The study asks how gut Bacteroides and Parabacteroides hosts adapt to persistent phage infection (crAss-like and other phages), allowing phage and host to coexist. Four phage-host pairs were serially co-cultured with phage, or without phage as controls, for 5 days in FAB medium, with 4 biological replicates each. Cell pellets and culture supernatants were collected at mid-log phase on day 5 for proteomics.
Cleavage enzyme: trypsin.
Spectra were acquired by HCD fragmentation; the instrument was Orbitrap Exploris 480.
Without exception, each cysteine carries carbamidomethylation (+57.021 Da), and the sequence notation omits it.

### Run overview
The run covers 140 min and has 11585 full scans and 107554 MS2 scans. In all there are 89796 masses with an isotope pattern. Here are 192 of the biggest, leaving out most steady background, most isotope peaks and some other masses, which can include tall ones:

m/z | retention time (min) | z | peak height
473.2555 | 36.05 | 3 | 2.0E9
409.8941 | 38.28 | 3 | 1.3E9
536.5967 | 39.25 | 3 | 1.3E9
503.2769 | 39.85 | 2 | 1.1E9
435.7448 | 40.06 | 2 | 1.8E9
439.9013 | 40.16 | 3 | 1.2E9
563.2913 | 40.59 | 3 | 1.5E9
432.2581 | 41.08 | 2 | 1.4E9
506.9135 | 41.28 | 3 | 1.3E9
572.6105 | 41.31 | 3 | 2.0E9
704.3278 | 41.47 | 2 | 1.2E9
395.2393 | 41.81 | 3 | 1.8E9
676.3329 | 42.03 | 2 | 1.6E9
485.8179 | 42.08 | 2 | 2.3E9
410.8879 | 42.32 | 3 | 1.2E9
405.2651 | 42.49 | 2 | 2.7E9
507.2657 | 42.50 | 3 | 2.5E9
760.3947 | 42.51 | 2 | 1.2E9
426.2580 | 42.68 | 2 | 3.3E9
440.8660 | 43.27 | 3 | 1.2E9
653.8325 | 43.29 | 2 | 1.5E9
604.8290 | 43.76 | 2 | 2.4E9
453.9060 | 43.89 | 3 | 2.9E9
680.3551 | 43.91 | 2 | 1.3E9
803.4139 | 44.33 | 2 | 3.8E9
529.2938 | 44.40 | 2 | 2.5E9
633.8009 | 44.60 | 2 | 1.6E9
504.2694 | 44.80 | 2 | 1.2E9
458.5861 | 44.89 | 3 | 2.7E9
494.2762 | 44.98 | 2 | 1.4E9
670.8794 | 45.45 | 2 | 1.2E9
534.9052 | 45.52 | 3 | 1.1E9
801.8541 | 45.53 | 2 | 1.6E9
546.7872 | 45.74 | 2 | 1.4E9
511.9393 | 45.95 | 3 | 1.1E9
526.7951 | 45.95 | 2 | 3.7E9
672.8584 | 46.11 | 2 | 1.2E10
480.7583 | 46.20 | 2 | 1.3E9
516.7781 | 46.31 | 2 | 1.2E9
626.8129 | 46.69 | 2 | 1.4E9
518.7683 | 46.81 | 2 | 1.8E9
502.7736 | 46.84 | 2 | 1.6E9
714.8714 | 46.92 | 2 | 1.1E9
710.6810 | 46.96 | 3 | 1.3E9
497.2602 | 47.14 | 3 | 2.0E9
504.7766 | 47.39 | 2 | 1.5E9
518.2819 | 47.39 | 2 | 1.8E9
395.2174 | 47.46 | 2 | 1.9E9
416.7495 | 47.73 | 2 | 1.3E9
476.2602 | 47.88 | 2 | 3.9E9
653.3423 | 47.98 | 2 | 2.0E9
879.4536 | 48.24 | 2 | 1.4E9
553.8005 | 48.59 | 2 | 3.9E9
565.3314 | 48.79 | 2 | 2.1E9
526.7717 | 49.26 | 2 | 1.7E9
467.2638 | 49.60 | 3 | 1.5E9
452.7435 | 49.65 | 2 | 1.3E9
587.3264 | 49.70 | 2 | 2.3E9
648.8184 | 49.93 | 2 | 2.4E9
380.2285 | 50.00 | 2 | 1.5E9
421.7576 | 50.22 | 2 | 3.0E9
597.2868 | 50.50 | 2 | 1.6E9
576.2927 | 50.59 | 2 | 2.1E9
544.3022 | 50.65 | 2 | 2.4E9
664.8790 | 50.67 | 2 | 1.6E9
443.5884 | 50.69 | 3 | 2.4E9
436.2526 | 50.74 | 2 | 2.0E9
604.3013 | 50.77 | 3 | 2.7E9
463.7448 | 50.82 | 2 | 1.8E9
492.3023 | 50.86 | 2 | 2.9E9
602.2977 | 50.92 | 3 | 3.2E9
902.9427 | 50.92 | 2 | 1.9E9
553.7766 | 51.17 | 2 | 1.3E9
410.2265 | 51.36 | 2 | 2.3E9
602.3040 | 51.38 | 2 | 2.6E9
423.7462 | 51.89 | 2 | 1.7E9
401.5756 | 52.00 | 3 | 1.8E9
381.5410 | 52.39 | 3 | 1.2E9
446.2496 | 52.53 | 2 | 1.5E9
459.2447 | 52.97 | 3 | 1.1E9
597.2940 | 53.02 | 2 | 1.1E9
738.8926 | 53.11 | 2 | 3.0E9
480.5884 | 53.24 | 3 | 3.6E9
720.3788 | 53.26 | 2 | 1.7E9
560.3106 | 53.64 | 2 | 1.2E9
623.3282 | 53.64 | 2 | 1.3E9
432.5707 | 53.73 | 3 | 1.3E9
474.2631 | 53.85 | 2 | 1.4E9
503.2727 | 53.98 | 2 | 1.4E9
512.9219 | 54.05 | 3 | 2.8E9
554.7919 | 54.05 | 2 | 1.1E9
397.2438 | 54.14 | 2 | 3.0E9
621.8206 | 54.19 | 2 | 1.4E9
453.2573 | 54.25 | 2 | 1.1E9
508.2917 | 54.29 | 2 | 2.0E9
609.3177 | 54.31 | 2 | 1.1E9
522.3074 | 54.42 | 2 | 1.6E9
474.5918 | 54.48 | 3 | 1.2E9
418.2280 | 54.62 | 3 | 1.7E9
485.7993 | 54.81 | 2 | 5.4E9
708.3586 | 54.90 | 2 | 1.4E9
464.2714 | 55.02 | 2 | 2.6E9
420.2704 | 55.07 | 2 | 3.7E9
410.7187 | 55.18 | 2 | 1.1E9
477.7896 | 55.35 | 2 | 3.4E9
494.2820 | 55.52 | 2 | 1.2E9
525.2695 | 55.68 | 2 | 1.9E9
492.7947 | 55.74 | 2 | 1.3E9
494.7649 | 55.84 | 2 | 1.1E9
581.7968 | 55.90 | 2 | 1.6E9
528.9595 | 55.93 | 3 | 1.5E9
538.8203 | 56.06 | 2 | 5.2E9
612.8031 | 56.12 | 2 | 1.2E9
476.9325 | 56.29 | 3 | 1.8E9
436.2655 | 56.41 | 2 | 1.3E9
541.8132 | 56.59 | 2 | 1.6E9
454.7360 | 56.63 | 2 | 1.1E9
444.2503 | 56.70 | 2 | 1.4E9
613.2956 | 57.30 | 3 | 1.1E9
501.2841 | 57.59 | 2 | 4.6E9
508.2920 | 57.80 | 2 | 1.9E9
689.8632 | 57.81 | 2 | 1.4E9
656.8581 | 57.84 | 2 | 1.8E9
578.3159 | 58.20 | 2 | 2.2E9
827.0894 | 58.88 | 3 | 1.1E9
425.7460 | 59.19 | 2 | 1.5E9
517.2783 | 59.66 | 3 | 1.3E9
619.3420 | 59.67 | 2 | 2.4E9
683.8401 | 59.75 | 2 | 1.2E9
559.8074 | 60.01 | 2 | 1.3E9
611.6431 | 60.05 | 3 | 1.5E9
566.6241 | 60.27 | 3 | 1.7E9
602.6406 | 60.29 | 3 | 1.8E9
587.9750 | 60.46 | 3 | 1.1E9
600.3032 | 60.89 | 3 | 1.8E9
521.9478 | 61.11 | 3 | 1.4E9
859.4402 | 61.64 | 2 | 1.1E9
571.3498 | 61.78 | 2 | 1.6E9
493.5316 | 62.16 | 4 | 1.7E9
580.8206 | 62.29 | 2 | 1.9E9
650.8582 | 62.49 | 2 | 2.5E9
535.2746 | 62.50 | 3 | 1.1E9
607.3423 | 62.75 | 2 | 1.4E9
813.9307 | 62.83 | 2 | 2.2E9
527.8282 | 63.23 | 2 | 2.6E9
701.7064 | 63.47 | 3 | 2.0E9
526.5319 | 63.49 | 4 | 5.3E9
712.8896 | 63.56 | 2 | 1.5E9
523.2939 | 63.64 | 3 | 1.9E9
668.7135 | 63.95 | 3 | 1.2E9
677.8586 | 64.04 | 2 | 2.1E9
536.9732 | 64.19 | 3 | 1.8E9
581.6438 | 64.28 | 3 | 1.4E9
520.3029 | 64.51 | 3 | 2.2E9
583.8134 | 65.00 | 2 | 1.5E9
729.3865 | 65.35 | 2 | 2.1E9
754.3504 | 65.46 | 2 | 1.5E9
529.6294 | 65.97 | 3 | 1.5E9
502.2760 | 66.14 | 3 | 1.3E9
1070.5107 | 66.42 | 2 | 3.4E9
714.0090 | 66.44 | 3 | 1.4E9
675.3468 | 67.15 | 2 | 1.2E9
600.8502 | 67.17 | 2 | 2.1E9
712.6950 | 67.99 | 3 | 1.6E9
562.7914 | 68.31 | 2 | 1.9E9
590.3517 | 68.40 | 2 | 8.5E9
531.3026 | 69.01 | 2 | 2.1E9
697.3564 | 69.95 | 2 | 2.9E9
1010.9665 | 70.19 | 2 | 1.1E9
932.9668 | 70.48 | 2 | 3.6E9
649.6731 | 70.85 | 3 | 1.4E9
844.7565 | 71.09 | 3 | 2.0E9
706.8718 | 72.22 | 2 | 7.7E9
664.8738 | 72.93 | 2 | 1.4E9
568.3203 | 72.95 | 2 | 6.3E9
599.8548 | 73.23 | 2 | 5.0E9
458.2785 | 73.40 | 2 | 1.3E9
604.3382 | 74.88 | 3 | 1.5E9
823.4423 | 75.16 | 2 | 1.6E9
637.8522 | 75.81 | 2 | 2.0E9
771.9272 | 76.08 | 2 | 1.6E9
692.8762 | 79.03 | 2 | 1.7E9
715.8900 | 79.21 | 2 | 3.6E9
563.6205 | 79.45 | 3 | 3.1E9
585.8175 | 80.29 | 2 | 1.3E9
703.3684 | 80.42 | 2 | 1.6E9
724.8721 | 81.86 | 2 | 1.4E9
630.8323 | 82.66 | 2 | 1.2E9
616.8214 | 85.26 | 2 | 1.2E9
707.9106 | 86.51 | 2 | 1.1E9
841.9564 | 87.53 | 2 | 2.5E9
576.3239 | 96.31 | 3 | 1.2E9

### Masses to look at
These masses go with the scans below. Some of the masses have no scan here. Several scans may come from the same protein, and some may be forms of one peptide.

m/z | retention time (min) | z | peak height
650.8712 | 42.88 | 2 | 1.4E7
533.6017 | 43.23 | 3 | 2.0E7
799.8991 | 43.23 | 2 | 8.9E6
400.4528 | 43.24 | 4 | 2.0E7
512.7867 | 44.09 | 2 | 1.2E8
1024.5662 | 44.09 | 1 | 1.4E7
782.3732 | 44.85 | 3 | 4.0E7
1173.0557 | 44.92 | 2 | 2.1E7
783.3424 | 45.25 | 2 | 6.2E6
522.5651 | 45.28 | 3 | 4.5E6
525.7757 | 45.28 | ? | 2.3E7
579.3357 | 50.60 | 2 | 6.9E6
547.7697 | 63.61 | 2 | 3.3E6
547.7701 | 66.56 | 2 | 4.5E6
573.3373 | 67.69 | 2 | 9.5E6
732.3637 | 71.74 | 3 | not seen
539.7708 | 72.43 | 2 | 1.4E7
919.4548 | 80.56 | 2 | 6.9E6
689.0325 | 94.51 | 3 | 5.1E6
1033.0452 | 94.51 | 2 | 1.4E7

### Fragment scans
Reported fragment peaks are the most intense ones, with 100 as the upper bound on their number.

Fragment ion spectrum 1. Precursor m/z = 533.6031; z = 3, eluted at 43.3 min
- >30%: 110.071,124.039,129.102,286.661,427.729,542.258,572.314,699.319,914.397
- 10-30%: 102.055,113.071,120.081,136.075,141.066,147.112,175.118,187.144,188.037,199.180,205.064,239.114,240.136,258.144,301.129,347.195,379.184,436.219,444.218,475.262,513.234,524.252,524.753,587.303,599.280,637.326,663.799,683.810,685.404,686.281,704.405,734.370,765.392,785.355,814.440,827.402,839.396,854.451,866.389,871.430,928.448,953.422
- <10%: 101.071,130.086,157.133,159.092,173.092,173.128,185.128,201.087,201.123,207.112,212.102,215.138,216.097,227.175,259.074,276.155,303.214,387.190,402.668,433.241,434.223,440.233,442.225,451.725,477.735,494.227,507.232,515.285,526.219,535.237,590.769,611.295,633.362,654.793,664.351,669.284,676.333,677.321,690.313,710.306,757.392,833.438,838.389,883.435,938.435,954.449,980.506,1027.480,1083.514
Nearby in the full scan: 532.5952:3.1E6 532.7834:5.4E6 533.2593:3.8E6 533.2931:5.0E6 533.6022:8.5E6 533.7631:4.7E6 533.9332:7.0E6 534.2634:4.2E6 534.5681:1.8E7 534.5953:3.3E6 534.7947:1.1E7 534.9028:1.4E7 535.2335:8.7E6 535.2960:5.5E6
Interpreted peaks:
mz,ion
572.31,y5
110.07,immonium H
286.66,y5 2+
914.40,b8
129.10,y1-H2O
102.06,immonium E
120.08,immonium F
147.11,y1
785.36,b7
475.26,y4
814.44,y7
685.40,y6
1027.48,b9
130.09,y1-NH3
303.21,y2
101.07,immonium Q
Proposed sequence: GFHSQEVELPGDRK
Confidence: almost certain
Source protein: Protein BatD (DWX27_05495, A0A3E4L110, Bacteroides intestinalis)
Further peaks fit a co-eluting peptide: GM(ox)AENPDHFFQHR (3+), giving y1 175.12, b2 205.06, y3 440.23, y4 587.30, y5 734.37, y6 871.43, y8 1083.51

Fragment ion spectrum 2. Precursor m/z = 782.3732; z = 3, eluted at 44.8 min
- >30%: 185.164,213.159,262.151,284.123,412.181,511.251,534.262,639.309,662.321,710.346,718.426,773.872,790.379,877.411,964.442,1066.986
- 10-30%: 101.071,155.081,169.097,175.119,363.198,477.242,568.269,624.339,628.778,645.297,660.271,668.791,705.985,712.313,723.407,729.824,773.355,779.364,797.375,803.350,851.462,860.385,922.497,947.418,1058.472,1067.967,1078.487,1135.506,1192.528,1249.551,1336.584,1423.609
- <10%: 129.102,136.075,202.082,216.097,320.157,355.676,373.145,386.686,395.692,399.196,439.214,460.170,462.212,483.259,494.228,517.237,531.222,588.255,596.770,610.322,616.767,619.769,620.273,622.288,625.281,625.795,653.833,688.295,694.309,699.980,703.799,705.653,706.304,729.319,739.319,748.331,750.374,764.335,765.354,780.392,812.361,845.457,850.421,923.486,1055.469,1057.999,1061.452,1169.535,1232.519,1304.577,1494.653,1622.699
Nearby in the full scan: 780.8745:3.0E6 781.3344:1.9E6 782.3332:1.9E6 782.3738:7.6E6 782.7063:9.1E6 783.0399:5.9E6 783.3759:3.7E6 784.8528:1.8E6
Interpreted peaks:
mz,ion
534.26,y5
662.32,y6
185.16,a2
877.41,y8
511.25,int PADQV
213.16,b2
790.38,y7
964.44,y9
412.18,int PADQ
284.12,int PAD
1066.99,y23 2+
262.15,y2
773.36,y7-NH3
363.20,y3
1249.55,y13
175.12,y1
1192.53,y12
1058.47,y23-NH3 2+
1078.49,y10
1336.58,y14
851.46,b9
477.24,y4
1135.51,y11
568.27,int PADQVG
922.50,b10
723.41,b7
645.30,y6-NH3
712.31,y15 2+
1423.61,y15
101.07,immonium Q
624.34,b6
169.10,int PA
803.35,y18-NH3 2+
668.79,y14 2+
947.42,y9-NH3
860.39,y8-NH3
1622.70,y18
703.80,y15-NH3 2+
1232.52,y13-NH3
625.28,y13 2+
616.77,y13-NH3 2+
386.69,y7-H2O 2+
202.08,int NS
1061.45,y10-NH3
216.10,int SQ
517.24,y5-NH3
588.26,y12-NH3 2+
739.32,y16-NH3 2+
1494.65,y16
395.69,y7 2+
439.21,y8 2+
596.77,y12 2+
Proposed sequence: VLPADQVGAASSGGGNSSQQGNTSR
Confidence: almost certain
Source protein: Protein BatD (DWX27_05495, A0A3E4L110, Bacteroides intestinalis)

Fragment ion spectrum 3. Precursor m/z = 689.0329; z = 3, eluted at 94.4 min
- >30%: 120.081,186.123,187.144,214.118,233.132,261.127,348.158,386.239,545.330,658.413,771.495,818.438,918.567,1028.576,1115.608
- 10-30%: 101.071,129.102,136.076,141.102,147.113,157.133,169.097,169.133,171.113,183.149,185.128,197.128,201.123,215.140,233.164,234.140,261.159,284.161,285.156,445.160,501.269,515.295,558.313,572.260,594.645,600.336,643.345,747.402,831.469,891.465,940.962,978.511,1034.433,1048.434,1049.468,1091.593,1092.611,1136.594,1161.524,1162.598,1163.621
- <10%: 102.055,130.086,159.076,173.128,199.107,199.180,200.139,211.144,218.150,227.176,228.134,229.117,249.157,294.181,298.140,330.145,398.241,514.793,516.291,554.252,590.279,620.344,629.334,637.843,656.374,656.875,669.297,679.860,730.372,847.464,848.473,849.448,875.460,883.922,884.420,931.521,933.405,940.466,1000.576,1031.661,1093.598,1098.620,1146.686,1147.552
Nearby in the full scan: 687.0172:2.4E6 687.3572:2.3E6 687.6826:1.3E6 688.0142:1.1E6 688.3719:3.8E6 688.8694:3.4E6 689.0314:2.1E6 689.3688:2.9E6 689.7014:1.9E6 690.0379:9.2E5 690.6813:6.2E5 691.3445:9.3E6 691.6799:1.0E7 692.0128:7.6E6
Interpreted peaks:
mz,ion
545.33,y5
120.08,immonium F
658.41,y6
771.50,y7
918.57,y8
1034.43,b11
147.11,y1
129.10,y1-H2O
101.07,immonium Q
572.26,b7-H2O
831.47,y15 2+
1031.66,y9
1146.69,y10
590.28,b7
130.09,y1-NH3
159.08,b2
Proposed sequence: ASSGTSVSNQDLFILPTISK
Confidence: almost certain
Source protein: Protein BatD (DWX27_05495, A0A3E4L110, Bacteroides intestinalis)
Further peaks fit a co-eluting peptide: M(ox)ISPLAFVDPAAK (2+), giving y2 218.15, b2 261.13, b3 348.16, y4 386.24, y5 501.27, y6 600.34, b6 629.33, y7 747.40, y8 818.44, y9 931.52, y10 1028.58, y11 1115.61

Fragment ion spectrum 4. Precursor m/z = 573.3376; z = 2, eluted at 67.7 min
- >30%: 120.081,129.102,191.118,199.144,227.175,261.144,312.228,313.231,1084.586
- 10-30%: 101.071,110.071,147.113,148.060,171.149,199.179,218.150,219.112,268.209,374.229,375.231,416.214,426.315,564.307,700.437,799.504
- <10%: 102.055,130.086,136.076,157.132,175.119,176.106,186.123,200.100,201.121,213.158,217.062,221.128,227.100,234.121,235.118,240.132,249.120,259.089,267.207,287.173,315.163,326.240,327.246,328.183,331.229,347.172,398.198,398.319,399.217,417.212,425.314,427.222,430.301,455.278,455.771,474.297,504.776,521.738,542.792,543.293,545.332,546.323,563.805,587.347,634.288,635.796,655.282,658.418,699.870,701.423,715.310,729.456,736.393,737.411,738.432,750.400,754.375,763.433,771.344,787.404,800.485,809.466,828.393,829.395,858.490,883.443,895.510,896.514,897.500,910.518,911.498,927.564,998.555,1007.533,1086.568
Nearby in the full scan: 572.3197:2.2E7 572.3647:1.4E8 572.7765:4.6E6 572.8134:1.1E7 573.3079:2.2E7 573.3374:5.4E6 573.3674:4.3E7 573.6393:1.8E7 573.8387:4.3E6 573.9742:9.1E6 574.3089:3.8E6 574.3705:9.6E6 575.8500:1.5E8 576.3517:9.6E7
Interpreted peaks:
mz,ion
120.08,immonium F
191.12,a2
129.10,y1-H2O
147.11,y1
219.11,b2
799.50,y7
700.44,y6
101.07,immonium Q
130.09,y1-NH3
347.17,b3
927.56,y8
587.35,y5
787.40,b7
455.77,y8-NH3 2+
Proposed sequence: FAQVINNLVK
Confidence: almost certain
Source protein: histidine kinase (HMPREF2531_02271, A0A139LGP3, Bacteroides intestinalis)
Further peaks fit a co-eluting peptide: AFTGKEPEEALDVIAK (3+), giving y2 218.15, y4 430.30, y5 545.33, y6 658.42, y8 858.49, y10 1084.59

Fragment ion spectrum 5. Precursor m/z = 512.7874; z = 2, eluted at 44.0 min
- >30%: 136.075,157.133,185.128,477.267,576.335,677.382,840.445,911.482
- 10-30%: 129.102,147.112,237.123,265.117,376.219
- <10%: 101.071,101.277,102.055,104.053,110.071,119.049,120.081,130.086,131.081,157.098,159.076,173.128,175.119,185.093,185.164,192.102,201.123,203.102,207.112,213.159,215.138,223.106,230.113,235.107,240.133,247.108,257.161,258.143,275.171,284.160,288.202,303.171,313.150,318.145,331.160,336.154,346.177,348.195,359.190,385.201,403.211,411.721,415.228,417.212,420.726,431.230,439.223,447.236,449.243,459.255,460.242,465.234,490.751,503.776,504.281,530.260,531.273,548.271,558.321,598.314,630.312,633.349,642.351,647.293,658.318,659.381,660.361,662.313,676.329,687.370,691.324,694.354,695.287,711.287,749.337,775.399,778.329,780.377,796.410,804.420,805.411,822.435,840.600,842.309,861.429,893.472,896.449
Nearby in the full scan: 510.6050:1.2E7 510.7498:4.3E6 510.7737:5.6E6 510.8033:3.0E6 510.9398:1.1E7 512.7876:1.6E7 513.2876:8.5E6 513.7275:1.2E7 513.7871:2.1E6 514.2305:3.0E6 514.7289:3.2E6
Interpreted peaks:
mz,ion
136.08,immonium Y
840.45,y7
157.13,a2
677.38,y6
185.13,b2
911.48,y8
576.34,y5
477.27,y4
129.10,y1-H2O
376.22,y3
237.12,int YT-CO
265.12,int YT
147.11,y1
275.17,y2
822.44,y7-H2O
411.72,y7-H2O 2+
420.73,y7 2+
258.14,y2-NH3
893.47,y8-H2O
207.11,int AY-CO
130.09,y1-NH3
201.12,int TV
173.13,int TV-CO
247.11,int YT-H2O
101.07,immonium Q
447.24,y8-H2O 2+
431.23,b4-H2O
257.16,y2-H2O
348.20,b3
230.11,int TQ
449.24,b4
235.11,int AY
465.23,int YTVT
318.15,int AYT-H2O
313.15,int TTQ-H2O
459.26,y4-H2O
660.36,y6-NH3
203.10,int TT
861.43,b8-NH3
331.16,int TTQ
336.15,int AYT
558.32,y5-H2O
185.09,int TT-H2O
359.19,y3-NH3
460.24,y4-NH3
Proposed sequence: LAYTVTTQK
Confidence: almost certain
Source protein: Protein BatD (DWX27_05495, A0A3E4L110, Bacteroides intestinalis)

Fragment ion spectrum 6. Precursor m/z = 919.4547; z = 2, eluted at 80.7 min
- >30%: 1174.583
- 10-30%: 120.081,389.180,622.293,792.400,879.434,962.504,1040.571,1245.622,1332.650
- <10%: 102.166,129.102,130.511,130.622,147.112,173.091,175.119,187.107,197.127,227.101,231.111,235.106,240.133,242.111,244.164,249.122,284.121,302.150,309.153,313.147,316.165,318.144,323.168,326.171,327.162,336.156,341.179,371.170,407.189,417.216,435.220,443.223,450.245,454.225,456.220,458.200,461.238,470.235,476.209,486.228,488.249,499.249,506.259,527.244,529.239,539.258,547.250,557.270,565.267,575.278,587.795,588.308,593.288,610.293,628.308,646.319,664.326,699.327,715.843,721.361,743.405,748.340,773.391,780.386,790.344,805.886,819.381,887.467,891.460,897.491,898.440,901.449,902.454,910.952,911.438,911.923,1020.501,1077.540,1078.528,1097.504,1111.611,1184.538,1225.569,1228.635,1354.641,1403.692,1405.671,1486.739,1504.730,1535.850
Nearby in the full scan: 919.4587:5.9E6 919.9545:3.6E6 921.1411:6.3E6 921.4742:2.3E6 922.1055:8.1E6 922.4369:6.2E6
Interpreted peaks:
mz,ion
1174.58,y11
1332.65,y13
1245.62,y12
120.08,immonium F
792.40,y7
622.29,y5
962.50,y9
1403.69,y14
450.25,y3
318.14,int SFT-H2O
891.46,y8
721.36,y6
910.95,parent-NH3 2+
175.12,y1
646.32,b7-H2O
565.27,y4
575.28,b6-H2O
407.19,int SFTA
316.17,b3-H2O
488.25,b5-H2O
417.22,b4-H2O
664.33,b7
1504.73,y15
336.16,int SFT
187.11,b2
435.22,b4
506.26,b5
587.80,y11 2+
1077.54,y10
249.12,int FT
454.23,int PDAVA
173.09,int TA
593.29,b6
231.11,int FT-H2O
235.11,int SF
284.12,int APD
1486.74,y15-H2O
Proposed sequence: VSFTASAPDAVAVGDQFR
Confidence: almost certain
Source protein: Protein BatD (DWX27_05495, A0A3E4L110, Bacteroides intestinalis)

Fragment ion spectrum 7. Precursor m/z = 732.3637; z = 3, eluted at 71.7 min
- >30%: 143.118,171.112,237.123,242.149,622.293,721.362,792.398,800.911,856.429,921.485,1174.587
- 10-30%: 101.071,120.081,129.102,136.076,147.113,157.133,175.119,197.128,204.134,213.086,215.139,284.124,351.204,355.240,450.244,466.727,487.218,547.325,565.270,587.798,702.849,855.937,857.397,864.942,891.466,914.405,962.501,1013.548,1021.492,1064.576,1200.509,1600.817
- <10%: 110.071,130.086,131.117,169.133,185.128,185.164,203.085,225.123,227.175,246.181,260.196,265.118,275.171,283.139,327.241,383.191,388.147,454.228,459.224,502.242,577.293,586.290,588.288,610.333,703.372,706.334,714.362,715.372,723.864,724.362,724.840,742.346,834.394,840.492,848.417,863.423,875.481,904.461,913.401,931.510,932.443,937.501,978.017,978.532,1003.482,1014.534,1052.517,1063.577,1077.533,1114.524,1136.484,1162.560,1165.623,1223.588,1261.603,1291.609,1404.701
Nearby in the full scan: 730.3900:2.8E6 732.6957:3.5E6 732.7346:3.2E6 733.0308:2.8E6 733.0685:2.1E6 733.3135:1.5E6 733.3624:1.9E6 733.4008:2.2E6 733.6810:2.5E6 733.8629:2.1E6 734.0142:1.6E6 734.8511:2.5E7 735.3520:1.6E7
Relative to scan 6, the neutral mass is about 357.17 Da heavier. Shared peaks include scan 6's y4, y5, y6, y8, y9, y10, y11 and y11 2+. Moved by the same mass: scan 6's b4 to 792.40 (b7 here), b5 to 863.42 (b8 here), b7 to 1021.49 (b10 here).
Interpreted peaks:
mz,ion
792.40,b7
242.15,int AVA
622.29,y5
721.36,y6
1174.59,y11
284.12,int APD
120.08,immonium F
962.50,y9
1021.49,b10
891.47,y8
175.12,y1
101.07,immonium Q
450.24,y3
587.80,y11 2+
466.73,b9-H2O 2+
565.27,y4
1003.48,b10-H2O
1077.53,y10
383.19,int PDAV
454.23,int PDAVA
932.44,b9-H2O
502.24,b10-H2O 2+
863.42,b8
283.14,y4 2+
Proposed sequence: NDKVSFTASAPDAVAVGDQFR
Confidence: almost certain
Source protein: Protein BatD (DWX27_05495, A0A3E4L110, Bacteroides intestinalis)

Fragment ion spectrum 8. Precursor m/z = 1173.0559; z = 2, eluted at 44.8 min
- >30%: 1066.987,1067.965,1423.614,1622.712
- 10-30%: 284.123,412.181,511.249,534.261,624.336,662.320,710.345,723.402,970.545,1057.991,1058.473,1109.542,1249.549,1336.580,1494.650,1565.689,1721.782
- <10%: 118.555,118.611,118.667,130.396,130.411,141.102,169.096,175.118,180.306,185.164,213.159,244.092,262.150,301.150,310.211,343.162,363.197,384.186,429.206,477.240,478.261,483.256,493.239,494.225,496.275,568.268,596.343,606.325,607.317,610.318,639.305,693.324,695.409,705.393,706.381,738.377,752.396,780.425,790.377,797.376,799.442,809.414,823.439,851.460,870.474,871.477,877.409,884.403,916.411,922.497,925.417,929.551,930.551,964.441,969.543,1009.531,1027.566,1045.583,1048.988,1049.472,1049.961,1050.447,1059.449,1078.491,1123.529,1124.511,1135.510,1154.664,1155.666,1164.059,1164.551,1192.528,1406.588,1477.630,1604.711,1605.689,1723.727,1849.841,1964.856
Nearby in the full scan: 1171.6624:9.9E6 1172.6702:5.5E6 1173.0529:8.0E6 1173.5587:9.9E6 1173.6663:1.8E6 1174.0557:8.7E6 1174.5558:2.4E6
The same neutral mass as scan 2, at another charge and at about the same time. The peaks in common include scan 2's y11, y12, y13, y14, y15, y16, y18 and y23 2+.
Interpreted peaks:
mz,ion
1066.99,y23 2+
1622.71,y18
1423.61,y15
1058.47,y23-NH3 2+
511.25,int PADQV
1494.65,y16
412.18,int PADQ
1336.58,y14
284.12,int PAD
1249.55,y13
723.40,b7
534.26,y5
1721.78,y19
624.34,b6
662.32,y6
1565.69,y17
1192.53,y12
851.46,b9
922.50,b10
964.44,y9
185.16,a2
175.12,y1
877.41,y8
1135.51,y11
262.15,y2
363.20,y3
790.38,y7
213.16,b2
169.10,int PA
1164.55,parent-NH3 2+
1078.49,y10
1123.53,y24 2+
1605.69,y18-NH3
695.41,a7
568.27,int PADQVG
477.24,y4
780.43,b8
925.42,y20 2+
706.38,b7-NH3
1849.84,y20
1009.53,b11
1406.59,y15-NH3
141.10,int PA-CO
606.33,b6-H2O
1604.71,y18-H2O
310.21,b3
705.39,b7-H2O
496.28,b5
1477.63,y16-NH3
596.34,a6
244.09,int DQ
1964.86,y21
1164.06,parent-H2O 2+
343.16,int DQV
478.26,b5-H2O
916.41,y20-H2O 2+
Proposed sequence: VLPADQVGAASSGGGNSSQQGNTSR
Confidence: almost certain
Source protein: Protein BatD (DWX27_05495, A0A3E4L110, Bacteroides intestinalis)

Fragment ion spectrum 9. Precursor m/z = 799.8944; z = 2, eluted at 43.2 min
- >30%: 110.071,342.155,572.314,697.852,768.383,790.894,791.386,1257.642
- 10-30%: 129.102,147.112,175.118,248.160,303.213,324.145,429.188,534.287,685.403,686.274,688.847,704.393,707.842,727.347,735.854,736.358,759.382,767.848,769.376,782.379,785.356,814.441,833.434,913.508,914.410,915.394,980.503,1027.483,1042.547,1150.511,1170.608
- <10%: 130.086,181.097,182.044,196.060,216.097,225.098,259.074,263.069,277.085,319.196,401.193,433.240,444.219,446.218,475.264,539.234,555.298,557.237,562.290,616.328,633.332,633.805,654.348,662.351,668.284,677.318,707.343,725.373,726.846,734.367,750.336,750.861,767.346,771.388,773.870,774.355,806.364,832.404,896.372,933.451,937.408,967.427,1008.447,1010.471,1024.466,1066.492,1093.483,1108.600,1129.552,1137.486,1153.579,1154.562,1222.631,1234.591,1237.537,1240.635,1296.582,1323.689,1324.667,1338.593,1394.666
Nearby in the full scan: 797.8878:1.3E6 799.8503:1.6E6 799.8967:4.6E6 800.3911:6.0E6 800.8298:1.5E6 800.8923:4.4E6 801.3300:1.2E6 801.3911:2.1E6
Same neutral mass as scan 1, in a different charge state and at about the same time. Shared peaks include scan 1's b7, b9, y1, y2, y4, y5, y6 and y7.
Interpreted peaks:
mz,ion
791.39,parent-NH3 2+
572.31,y5
697.85,y12 2+
1257.64,y11
342.16,b3
110.07,immonium H
790.89,parent-H2O 2+
1027.48,b9
1042.55,y9
814.44,y7
913.51,y8
1170.61,y10
324.15,b3-H2O
685.40,y6
303.21,y2
429.19,b4
129.10,y1-H2O
785.36,b7
147.11,y1
688.85,y12-H2O 2+
727.35,b13 2+ isotope
225.10,int HS
726.85,b13 2+
539.23,b5-H2O
767.35,b7-H2O
1153.58,y10-NH3
1296.58,b12
130.09,y1-NH3
216.10,int SQ
668.28,b6-H2O
401.19,a4
771.39,y13 2+
475.26,y4
Proposed sequence: GFHSQEVELPGDRK
Confidence: highly likely
Source protein: Protein BatD (DWX27_05495, A0A3E4L110, Bacteroides intestinalis)
Further peaks fit a co-eluting peptide: EM(ox)TNKFEAVTNATK (2+), giving y2 248.16, b2 277.09, y3 319.20, y4 433.24, y5 534.29, y7 704.39, y8 833.43, y9 980.50, b9 1066.49, y10 1108.60, y12 1323.69

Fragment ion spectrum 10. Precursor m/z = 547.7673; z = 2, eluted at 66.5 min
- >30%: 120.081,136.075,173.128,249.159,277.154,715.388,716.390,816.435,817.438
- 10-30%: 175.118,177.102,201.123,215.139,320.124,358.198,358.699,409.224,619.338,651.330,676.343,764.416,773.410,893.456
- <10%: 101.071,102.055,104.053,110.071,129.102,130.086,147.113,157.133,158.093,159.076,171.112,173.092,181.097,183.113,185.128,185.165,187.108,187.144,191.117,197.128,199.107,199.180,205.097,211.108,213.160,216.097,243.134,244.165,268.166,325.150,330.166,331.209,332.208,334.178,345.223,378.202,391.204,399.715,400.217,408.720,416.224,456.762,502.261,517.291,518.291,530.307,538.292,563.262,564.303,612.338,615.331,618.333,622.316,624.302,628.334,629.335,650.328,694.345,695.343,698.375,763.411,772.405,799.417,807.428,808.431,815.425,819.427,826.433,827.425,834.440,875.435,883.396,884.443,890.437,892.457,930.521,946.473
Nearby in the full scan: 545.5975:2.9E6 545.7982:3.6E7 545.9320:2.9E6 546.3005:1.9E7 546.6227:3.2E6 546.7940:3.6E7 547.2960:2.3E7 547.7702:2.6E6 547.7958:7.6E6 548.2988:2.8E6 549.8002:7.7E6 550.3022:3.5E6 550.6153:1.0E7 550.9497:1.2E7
Interpreted peaks:
mz,ion
120.08,immonium F
175.12,y1
177.10,a2
676.34,y6
320.12,b3
416.22,y4
205.10,b2
563.26,y5
890.44,y8
330.17,y6-NH3 2+
104.05,immonium M
158.09,y1-NH3
Proposed sequence: GFDVLM(ox)GPSR
Confidence: highly likely
Source protein: Protein BatD (DWX27_05495, A0A3E4L110, Bacteroides intestinalis)
Further peaks fit a co-eluting peptide: YITPTWGVR (2+), giving b2 277.15, y3 331.21, b3 378.20, y5 618.33, y6 715.39, y7 816.44

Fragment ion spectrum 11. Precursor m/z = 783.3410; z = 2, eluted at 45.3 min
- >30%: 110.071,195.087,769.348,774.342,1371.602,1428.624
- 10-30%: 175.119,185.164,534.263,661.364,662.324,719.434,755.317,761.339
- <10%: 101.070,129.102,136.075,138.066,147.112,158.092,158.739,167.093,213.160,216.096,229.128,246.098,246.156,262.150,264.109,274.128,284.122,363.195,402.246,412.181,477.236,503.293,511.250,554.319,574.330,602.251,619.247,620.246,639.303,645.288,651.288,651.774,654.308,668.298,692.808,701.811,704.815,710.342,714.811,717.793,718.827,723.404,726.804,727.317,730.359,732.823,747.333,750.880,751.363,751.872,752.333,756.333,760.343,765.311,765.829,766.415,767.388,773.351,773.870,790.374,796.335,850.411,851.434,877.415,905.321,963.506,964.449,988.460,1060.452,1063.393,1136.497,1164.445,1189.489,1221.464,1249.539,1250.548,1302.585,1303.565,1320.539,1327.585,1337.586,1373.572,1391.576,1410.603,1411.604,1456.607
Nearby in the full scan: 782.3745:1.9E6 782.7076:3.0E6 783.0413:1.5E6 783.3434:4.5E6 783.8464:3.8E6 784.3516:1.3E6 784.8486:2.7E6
Relative to scan 8, this peptide measures about 779.43 Da lighter. The peaks in common include scan 8's y3, y4, y5, y6, y7, y8, y9 and y13.
Interpreted peaks:
mz,ion
774.34,parent-H2O 2+
175.12,y1
534.26,y5
662.32,y6
877.42,y8
964.45,y9
790.37,y7
1391.58,b16
262.15,y2
773.35,y7-NH3
158.09,y1-NH3
363.20,y3
645.29,y6-NH3
602.25,b8
1373.57,b16-H2O
101.07,immonium Q
1249.54,y13
477.24,y4
Proposed sequence: AASSGGGNSSQQGNTSR
Confidence: highly likely
Source protein: Protein BatD (DWX27_05495, A0A3E4L110, Bacteroides intestinalis)

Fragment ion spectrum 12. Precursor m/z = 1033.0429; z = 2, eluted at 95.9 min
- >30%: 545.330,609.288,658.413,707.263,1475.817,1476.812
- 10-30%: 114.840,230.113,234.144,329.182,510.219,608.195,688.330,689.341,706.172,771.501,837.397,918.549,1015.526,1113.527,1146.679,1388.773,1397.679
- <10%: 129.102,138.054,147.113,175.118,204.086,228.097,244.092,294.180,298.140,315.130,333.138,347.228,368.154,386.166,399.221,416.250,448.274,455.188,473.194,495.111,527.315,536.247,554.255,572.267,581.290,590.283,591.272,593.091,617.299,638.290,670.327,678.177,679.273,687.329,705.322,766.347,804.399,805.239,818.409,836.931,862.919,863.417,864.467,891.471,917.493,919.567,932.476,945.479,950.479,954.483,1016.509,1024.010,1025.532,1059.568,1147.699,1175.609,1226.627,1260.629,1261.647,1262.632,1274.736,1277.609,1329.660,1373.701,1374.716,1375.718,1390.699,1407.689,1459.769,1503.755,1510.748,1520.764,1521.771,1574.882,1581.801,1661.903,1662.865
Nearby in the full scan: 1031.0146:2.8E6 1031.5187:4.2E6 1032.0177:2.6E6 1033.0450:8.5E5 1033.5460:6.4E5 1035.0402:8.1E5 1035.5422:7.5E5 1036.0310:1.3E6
Same neutral mass as scan 3, at another charge. The peaks in common include that scan's b7, y1, y5, y6, y7, y8 and y10.
Interpreted peaks:
mz,ion
545.33,y5
658.41,y6
1476.81,y13 isotope
1475.82,y13
918.55,y8
234.14,y2
1146.68,y10
771.50,y7
1388.77,y12
572.27,b7-H2O
1574.88,y14
1274.74,y11
347.23,y3
129.10,y1-H2O
1661.90,y15
473.19,b6-H2O
147.11,y1
228.10,b3-H2O
386.17,b5-H2O
527.32,y5-H2O
1407.69,b14
945.48,y18-NH3 2+
448.27,y4
1503.76,b15-NH3
590.28,b7
1521.77,b15 isotope
399.22,int PTIS
1520.76,b15
333.14,int SSGT
Proposed sequence: ASSGTSVSNQDLFILPTISK
Confidence: almost certain
Source protein: Protein BatD (DWX27_05495, A0A3E4L110, Bacteroides intestinalis)

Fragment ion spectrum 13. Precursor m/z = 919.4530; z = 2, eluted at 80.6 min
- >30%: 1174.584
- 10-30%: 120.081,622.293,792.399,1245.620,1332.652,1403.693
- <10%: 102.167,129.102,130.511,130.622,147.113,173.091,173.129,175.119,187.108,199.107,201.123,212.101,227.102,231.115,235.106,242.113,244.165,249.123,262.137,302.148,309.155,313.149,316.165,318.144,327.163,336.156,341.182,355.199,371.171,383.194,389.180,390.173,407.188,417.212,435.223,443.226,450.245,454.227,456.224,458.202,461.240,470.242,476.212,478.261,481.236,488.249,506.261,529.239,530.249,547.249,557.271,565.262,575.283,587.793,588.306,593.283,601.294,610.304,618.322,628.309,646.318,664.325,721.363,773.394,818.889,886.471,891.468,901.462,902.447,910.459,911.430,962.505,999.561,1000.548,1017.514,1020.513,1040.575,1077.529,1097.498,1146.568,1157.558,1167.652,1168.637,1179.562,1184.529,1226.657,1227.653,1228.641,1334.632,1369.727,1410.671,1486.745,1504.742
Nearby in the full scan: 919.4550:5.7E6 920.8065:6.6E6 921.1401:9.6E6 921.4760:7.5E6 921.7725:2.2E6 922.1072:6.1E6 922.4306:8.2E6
The same precursor as scan 6 and at about the same time. The peaks in common include scan 6's y9, y10, y11, y11 2+, y12, y13, y14 and y15.
Interpreted peaks:
mz,ion
1174.58,y11
1332.65,y13
1245.62,y12
792.40,y7
622.29,y5
1403.69,y14
120.08,immonium F
962.51,y9
891.47,y8
450.25,y3
721.36,y6
646.32,b7-H2O
318.14,int SFT-H2O
316.17,b3-H2O
488.25,b5-H2O
1504.74,y15
575.28,b6-H2O
175.12,y1
1077.53,y10
587.79,y11 2+
910.46,parent-H2O 2+
417.21,b4-H2O
506.26,b5
435.22,b4
664.33,b7
336.16,int SFT
249.12,int FT
187.11,b2
383.19,int PDAV
454.23,int PDAVA
327.16,int ASAP
235.11,int SF
173.09,int TA
1157.56,y11-NH3
Proposed sequence: VSFTASAPDAVAVGDQFR
Confidence: almost certain
Source protein: Protein BatD (DWX27_05495, A0A3E4L110, Bacteroides intestinalis)

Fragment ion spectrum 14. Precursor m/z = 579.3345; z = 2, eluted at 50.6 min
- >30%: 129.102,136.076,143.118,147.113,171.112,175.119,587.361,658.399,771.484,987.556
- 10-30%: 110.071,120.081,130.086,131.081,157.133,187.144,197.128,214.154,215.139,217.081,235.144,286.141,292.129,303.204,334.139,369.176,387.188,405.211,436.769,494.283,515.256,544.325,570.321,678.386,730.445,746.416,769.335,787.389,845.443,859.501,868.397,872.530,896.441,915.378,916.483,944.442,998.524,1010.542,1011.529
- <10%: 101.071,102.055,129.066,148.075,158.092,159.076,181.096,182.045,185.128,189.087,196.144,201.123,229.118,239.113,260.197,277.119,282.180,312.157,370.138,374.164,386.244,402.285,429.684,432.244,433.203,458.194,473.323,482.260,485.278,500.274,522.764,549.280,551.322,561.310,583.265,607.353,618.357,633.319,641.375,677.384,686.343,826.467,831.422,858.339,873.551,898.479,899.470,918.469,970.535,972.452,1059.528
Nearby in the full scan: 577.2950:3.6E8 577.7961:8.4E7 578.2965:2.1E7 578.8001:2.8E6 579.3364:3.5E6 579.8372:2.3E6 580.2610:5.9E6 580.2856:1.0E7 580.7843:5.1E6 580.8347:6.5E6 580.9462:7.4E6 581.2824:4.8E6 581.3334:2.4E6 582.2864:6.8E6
Interpreted peaks: none
Proposed sequence: unassigned

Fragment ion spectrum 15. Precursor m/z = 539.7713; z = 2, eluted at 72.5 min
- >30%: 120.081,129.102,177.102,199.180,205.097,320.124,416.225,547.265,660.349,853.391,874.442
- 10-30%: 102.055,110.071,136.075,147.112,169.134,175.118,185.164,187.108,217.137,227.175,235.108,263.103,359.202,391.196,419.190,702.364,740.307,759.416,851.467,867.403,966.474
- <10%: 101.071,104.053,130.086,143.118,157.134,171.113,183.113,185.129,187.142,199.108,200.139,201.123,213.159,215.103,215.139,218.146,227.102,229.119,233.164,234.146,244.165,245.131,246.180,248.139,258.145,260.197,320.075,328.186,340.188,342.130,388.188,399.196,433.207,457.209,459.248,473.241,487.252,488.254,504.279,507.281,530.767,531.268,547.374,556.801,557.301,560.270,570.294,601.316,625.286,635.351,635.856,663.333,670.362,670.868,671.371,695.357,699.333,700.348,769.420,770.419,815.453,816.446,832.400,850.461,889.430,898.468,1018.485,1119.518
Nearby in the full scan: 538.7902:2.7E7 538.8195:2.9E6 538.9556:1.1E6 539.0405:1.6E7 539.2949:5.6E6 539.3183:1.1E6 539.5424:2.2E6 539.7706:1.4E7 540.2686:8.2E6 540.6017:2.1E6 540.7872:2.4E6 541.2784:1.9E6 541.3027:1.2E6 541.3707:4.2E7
Compared with scan 10, the neutral mass is about 15.99 Da lighter. The peaks in common include that scan's b2, b3, y1 and y4. Moved by the same mass: scan 10's y5 to 547.27, y6 to 660.35, y8 to 874.44.
Interpreted peaks:
mz,ion
660.35,y6
547.27,y5
320.12,b3
416.23,y4
177.10,a2
120.08,immonium F
874.44,y8
205.10,b2
759.42,y7
235.11,int FD-CO
185.16,int VL-CO
187.11,int DV-CO
263.10,int FD
391.20,a4
419.19,b4
359.20,y3
175.12,y1
213.16,int VL
399.20,y4-NH3
215.10,int DV
328.19,int DVL
104.05,immonium M
530.77,parent-H2O 2+
Proposed sequence: GFDVLMGPSR
Confidence: almost certain
Source protein: Protein BatD (DWX27_05495, A0A3E4L110, Bacteroides intestinalis)
Further peaks fit a co-eluting peptide: IMIDPELAGVTIEHKEEVK (4+), giving y1 147.11, b2 245.13, y2 246.18, b4 473.24, b5 570.29, b6 699.33, y6 769.42

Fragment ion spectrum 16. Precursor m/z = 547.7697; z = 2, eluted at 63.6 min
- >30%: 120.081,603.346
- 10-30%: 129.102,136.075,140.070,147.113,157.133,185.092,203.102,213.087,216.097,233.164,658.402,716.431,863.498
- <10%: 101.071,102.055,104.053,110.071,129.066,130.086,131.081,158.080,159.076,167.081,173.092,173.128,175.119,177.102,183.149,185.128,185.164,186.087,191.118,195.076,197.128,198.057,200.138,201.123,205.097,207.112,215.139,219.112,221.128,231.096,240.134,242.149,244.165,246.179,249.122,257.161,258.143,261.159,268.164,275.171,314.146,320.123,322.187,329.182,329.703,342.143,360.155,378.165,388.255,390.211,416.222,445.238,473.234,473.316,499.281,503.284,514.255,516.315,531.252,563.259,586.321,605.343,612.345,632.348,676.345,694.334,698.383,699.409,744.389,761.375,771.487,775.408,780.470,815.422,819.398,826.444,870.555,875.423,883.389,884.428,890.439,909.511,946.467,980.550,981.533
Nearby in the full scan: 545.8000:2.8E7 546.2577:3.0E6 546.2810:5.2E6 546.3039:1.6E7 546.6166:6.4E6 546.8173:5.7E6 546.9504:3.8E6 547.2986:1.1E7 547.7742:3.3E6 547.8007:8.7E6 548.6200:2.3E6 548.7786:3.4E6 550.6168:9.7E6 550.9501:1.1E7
The same precursor as scan 10, but 3 min earlier. The peaks in common include scan 10's b2, b3, y1, y4, y5, y6 and y8.
Interpreted peaks:
mz,ion
120.08,immonium F
175.12,y1
177.10,a2
104.05,immonium M
320.12,b3
676.35,y6
890.44,y8
416.22,y4
563.26,y5
205.10,b2
826.44,y8-CH4SO
612.35,y6-CH4SO
775.41,y7
Proposed sequence: GFDVLM(ox)GPSR
Confidence: almost certain
Source protein: Protein BatD (DWX27_05495, A0A3E4L110, Bacteroides intestinalis)
Further peaks fit a co-eluting peptide: ETFLSQLQK (2+), giving y1 147.11, b2 231.10, y2 275.17, b3 378.17, y3 388.26, y4 516.32, y5 603.35, y6 716.43, y7 863.50

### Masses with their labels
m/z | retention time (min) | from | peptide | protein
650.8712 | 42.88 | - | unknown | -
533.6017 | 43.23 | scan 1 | GFHSQEVELPGDRK | Protein BatD (A0A3E4L110)
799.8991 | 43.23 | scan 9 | GFHSQEVELPGDRK | Protein BatD (A0A3E4L110)
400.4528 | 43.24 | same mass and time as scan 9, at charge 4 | GFHSQEVELPGDRK | Protein BatD (A0A3E4L110)
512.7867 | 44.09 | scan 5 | LAYTVTTQK | Protein BatD (A0A3E4L110)
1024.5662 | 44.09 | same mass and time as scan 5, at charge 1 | LAYTVTTQK | Protein BatD (A0A3E4L110)
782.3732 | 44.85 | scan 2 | VLPADQVGAASSGGGNSSQQGNTSR | Protein BatD (A0A3E4L110)
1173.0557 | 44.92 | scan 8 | VLPADQVGAASSGGGNSSQQGNTSR | Protein BatD (A0A3E4L110)
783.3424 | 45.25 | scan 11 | AASSGGGNSSQQGNTSR | Protein BatD (A0A3E4L110)
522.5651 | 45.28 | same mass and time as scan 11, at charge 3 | AASSGGGNSSQQGNTSR | Protein BatD (A0A3E4L110)
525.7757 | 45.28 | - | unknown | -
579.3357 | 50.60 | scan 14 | unknown | -
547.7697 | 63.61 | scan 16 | GFDVLM(ox)GPSR | Protein BatD (A0A3E4L110)
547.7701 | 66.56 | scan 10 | GFDVLM(ox)GPSR | Protein BatD (A0A3E4L110)
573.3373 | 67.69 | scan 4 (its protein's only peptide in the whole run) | FAQVINNLVK | histidine kinase (A0A139LGP3) (rests on one peptide)
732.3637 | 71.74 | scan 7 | NDKVSFTASAPDAVAVGDQFR | Protein BatD (A0A3E4L110)
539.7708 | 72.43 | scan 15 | GFDVLMGPSR | Protein BatD (A0A3E4L110)
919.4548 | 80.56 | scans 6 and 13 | VSFTASAPDAVAVGDQFR | Protein BatD (A0A3E4L110)
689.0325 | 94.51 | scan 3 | ASSGTSVSNQDLFILPTISK | Protein BatD (A0A3E4L110)
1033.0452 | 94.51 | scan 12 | ASSGTSVSNQDLFILPTISK | Protein BatD (A0A3E4L110)

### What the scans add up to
- Scans 1, 2, 3, 5, 6, 7, 8, 9, 10, 11, 12, 13, 15 and 16: 8 peptides of Protein BatD (DWX27_05495, A0A3E4L110, Bacteroides intestinalis). These scans cover residues 21-50, 61-70, 126-170 and 204-217 of its 614 residues.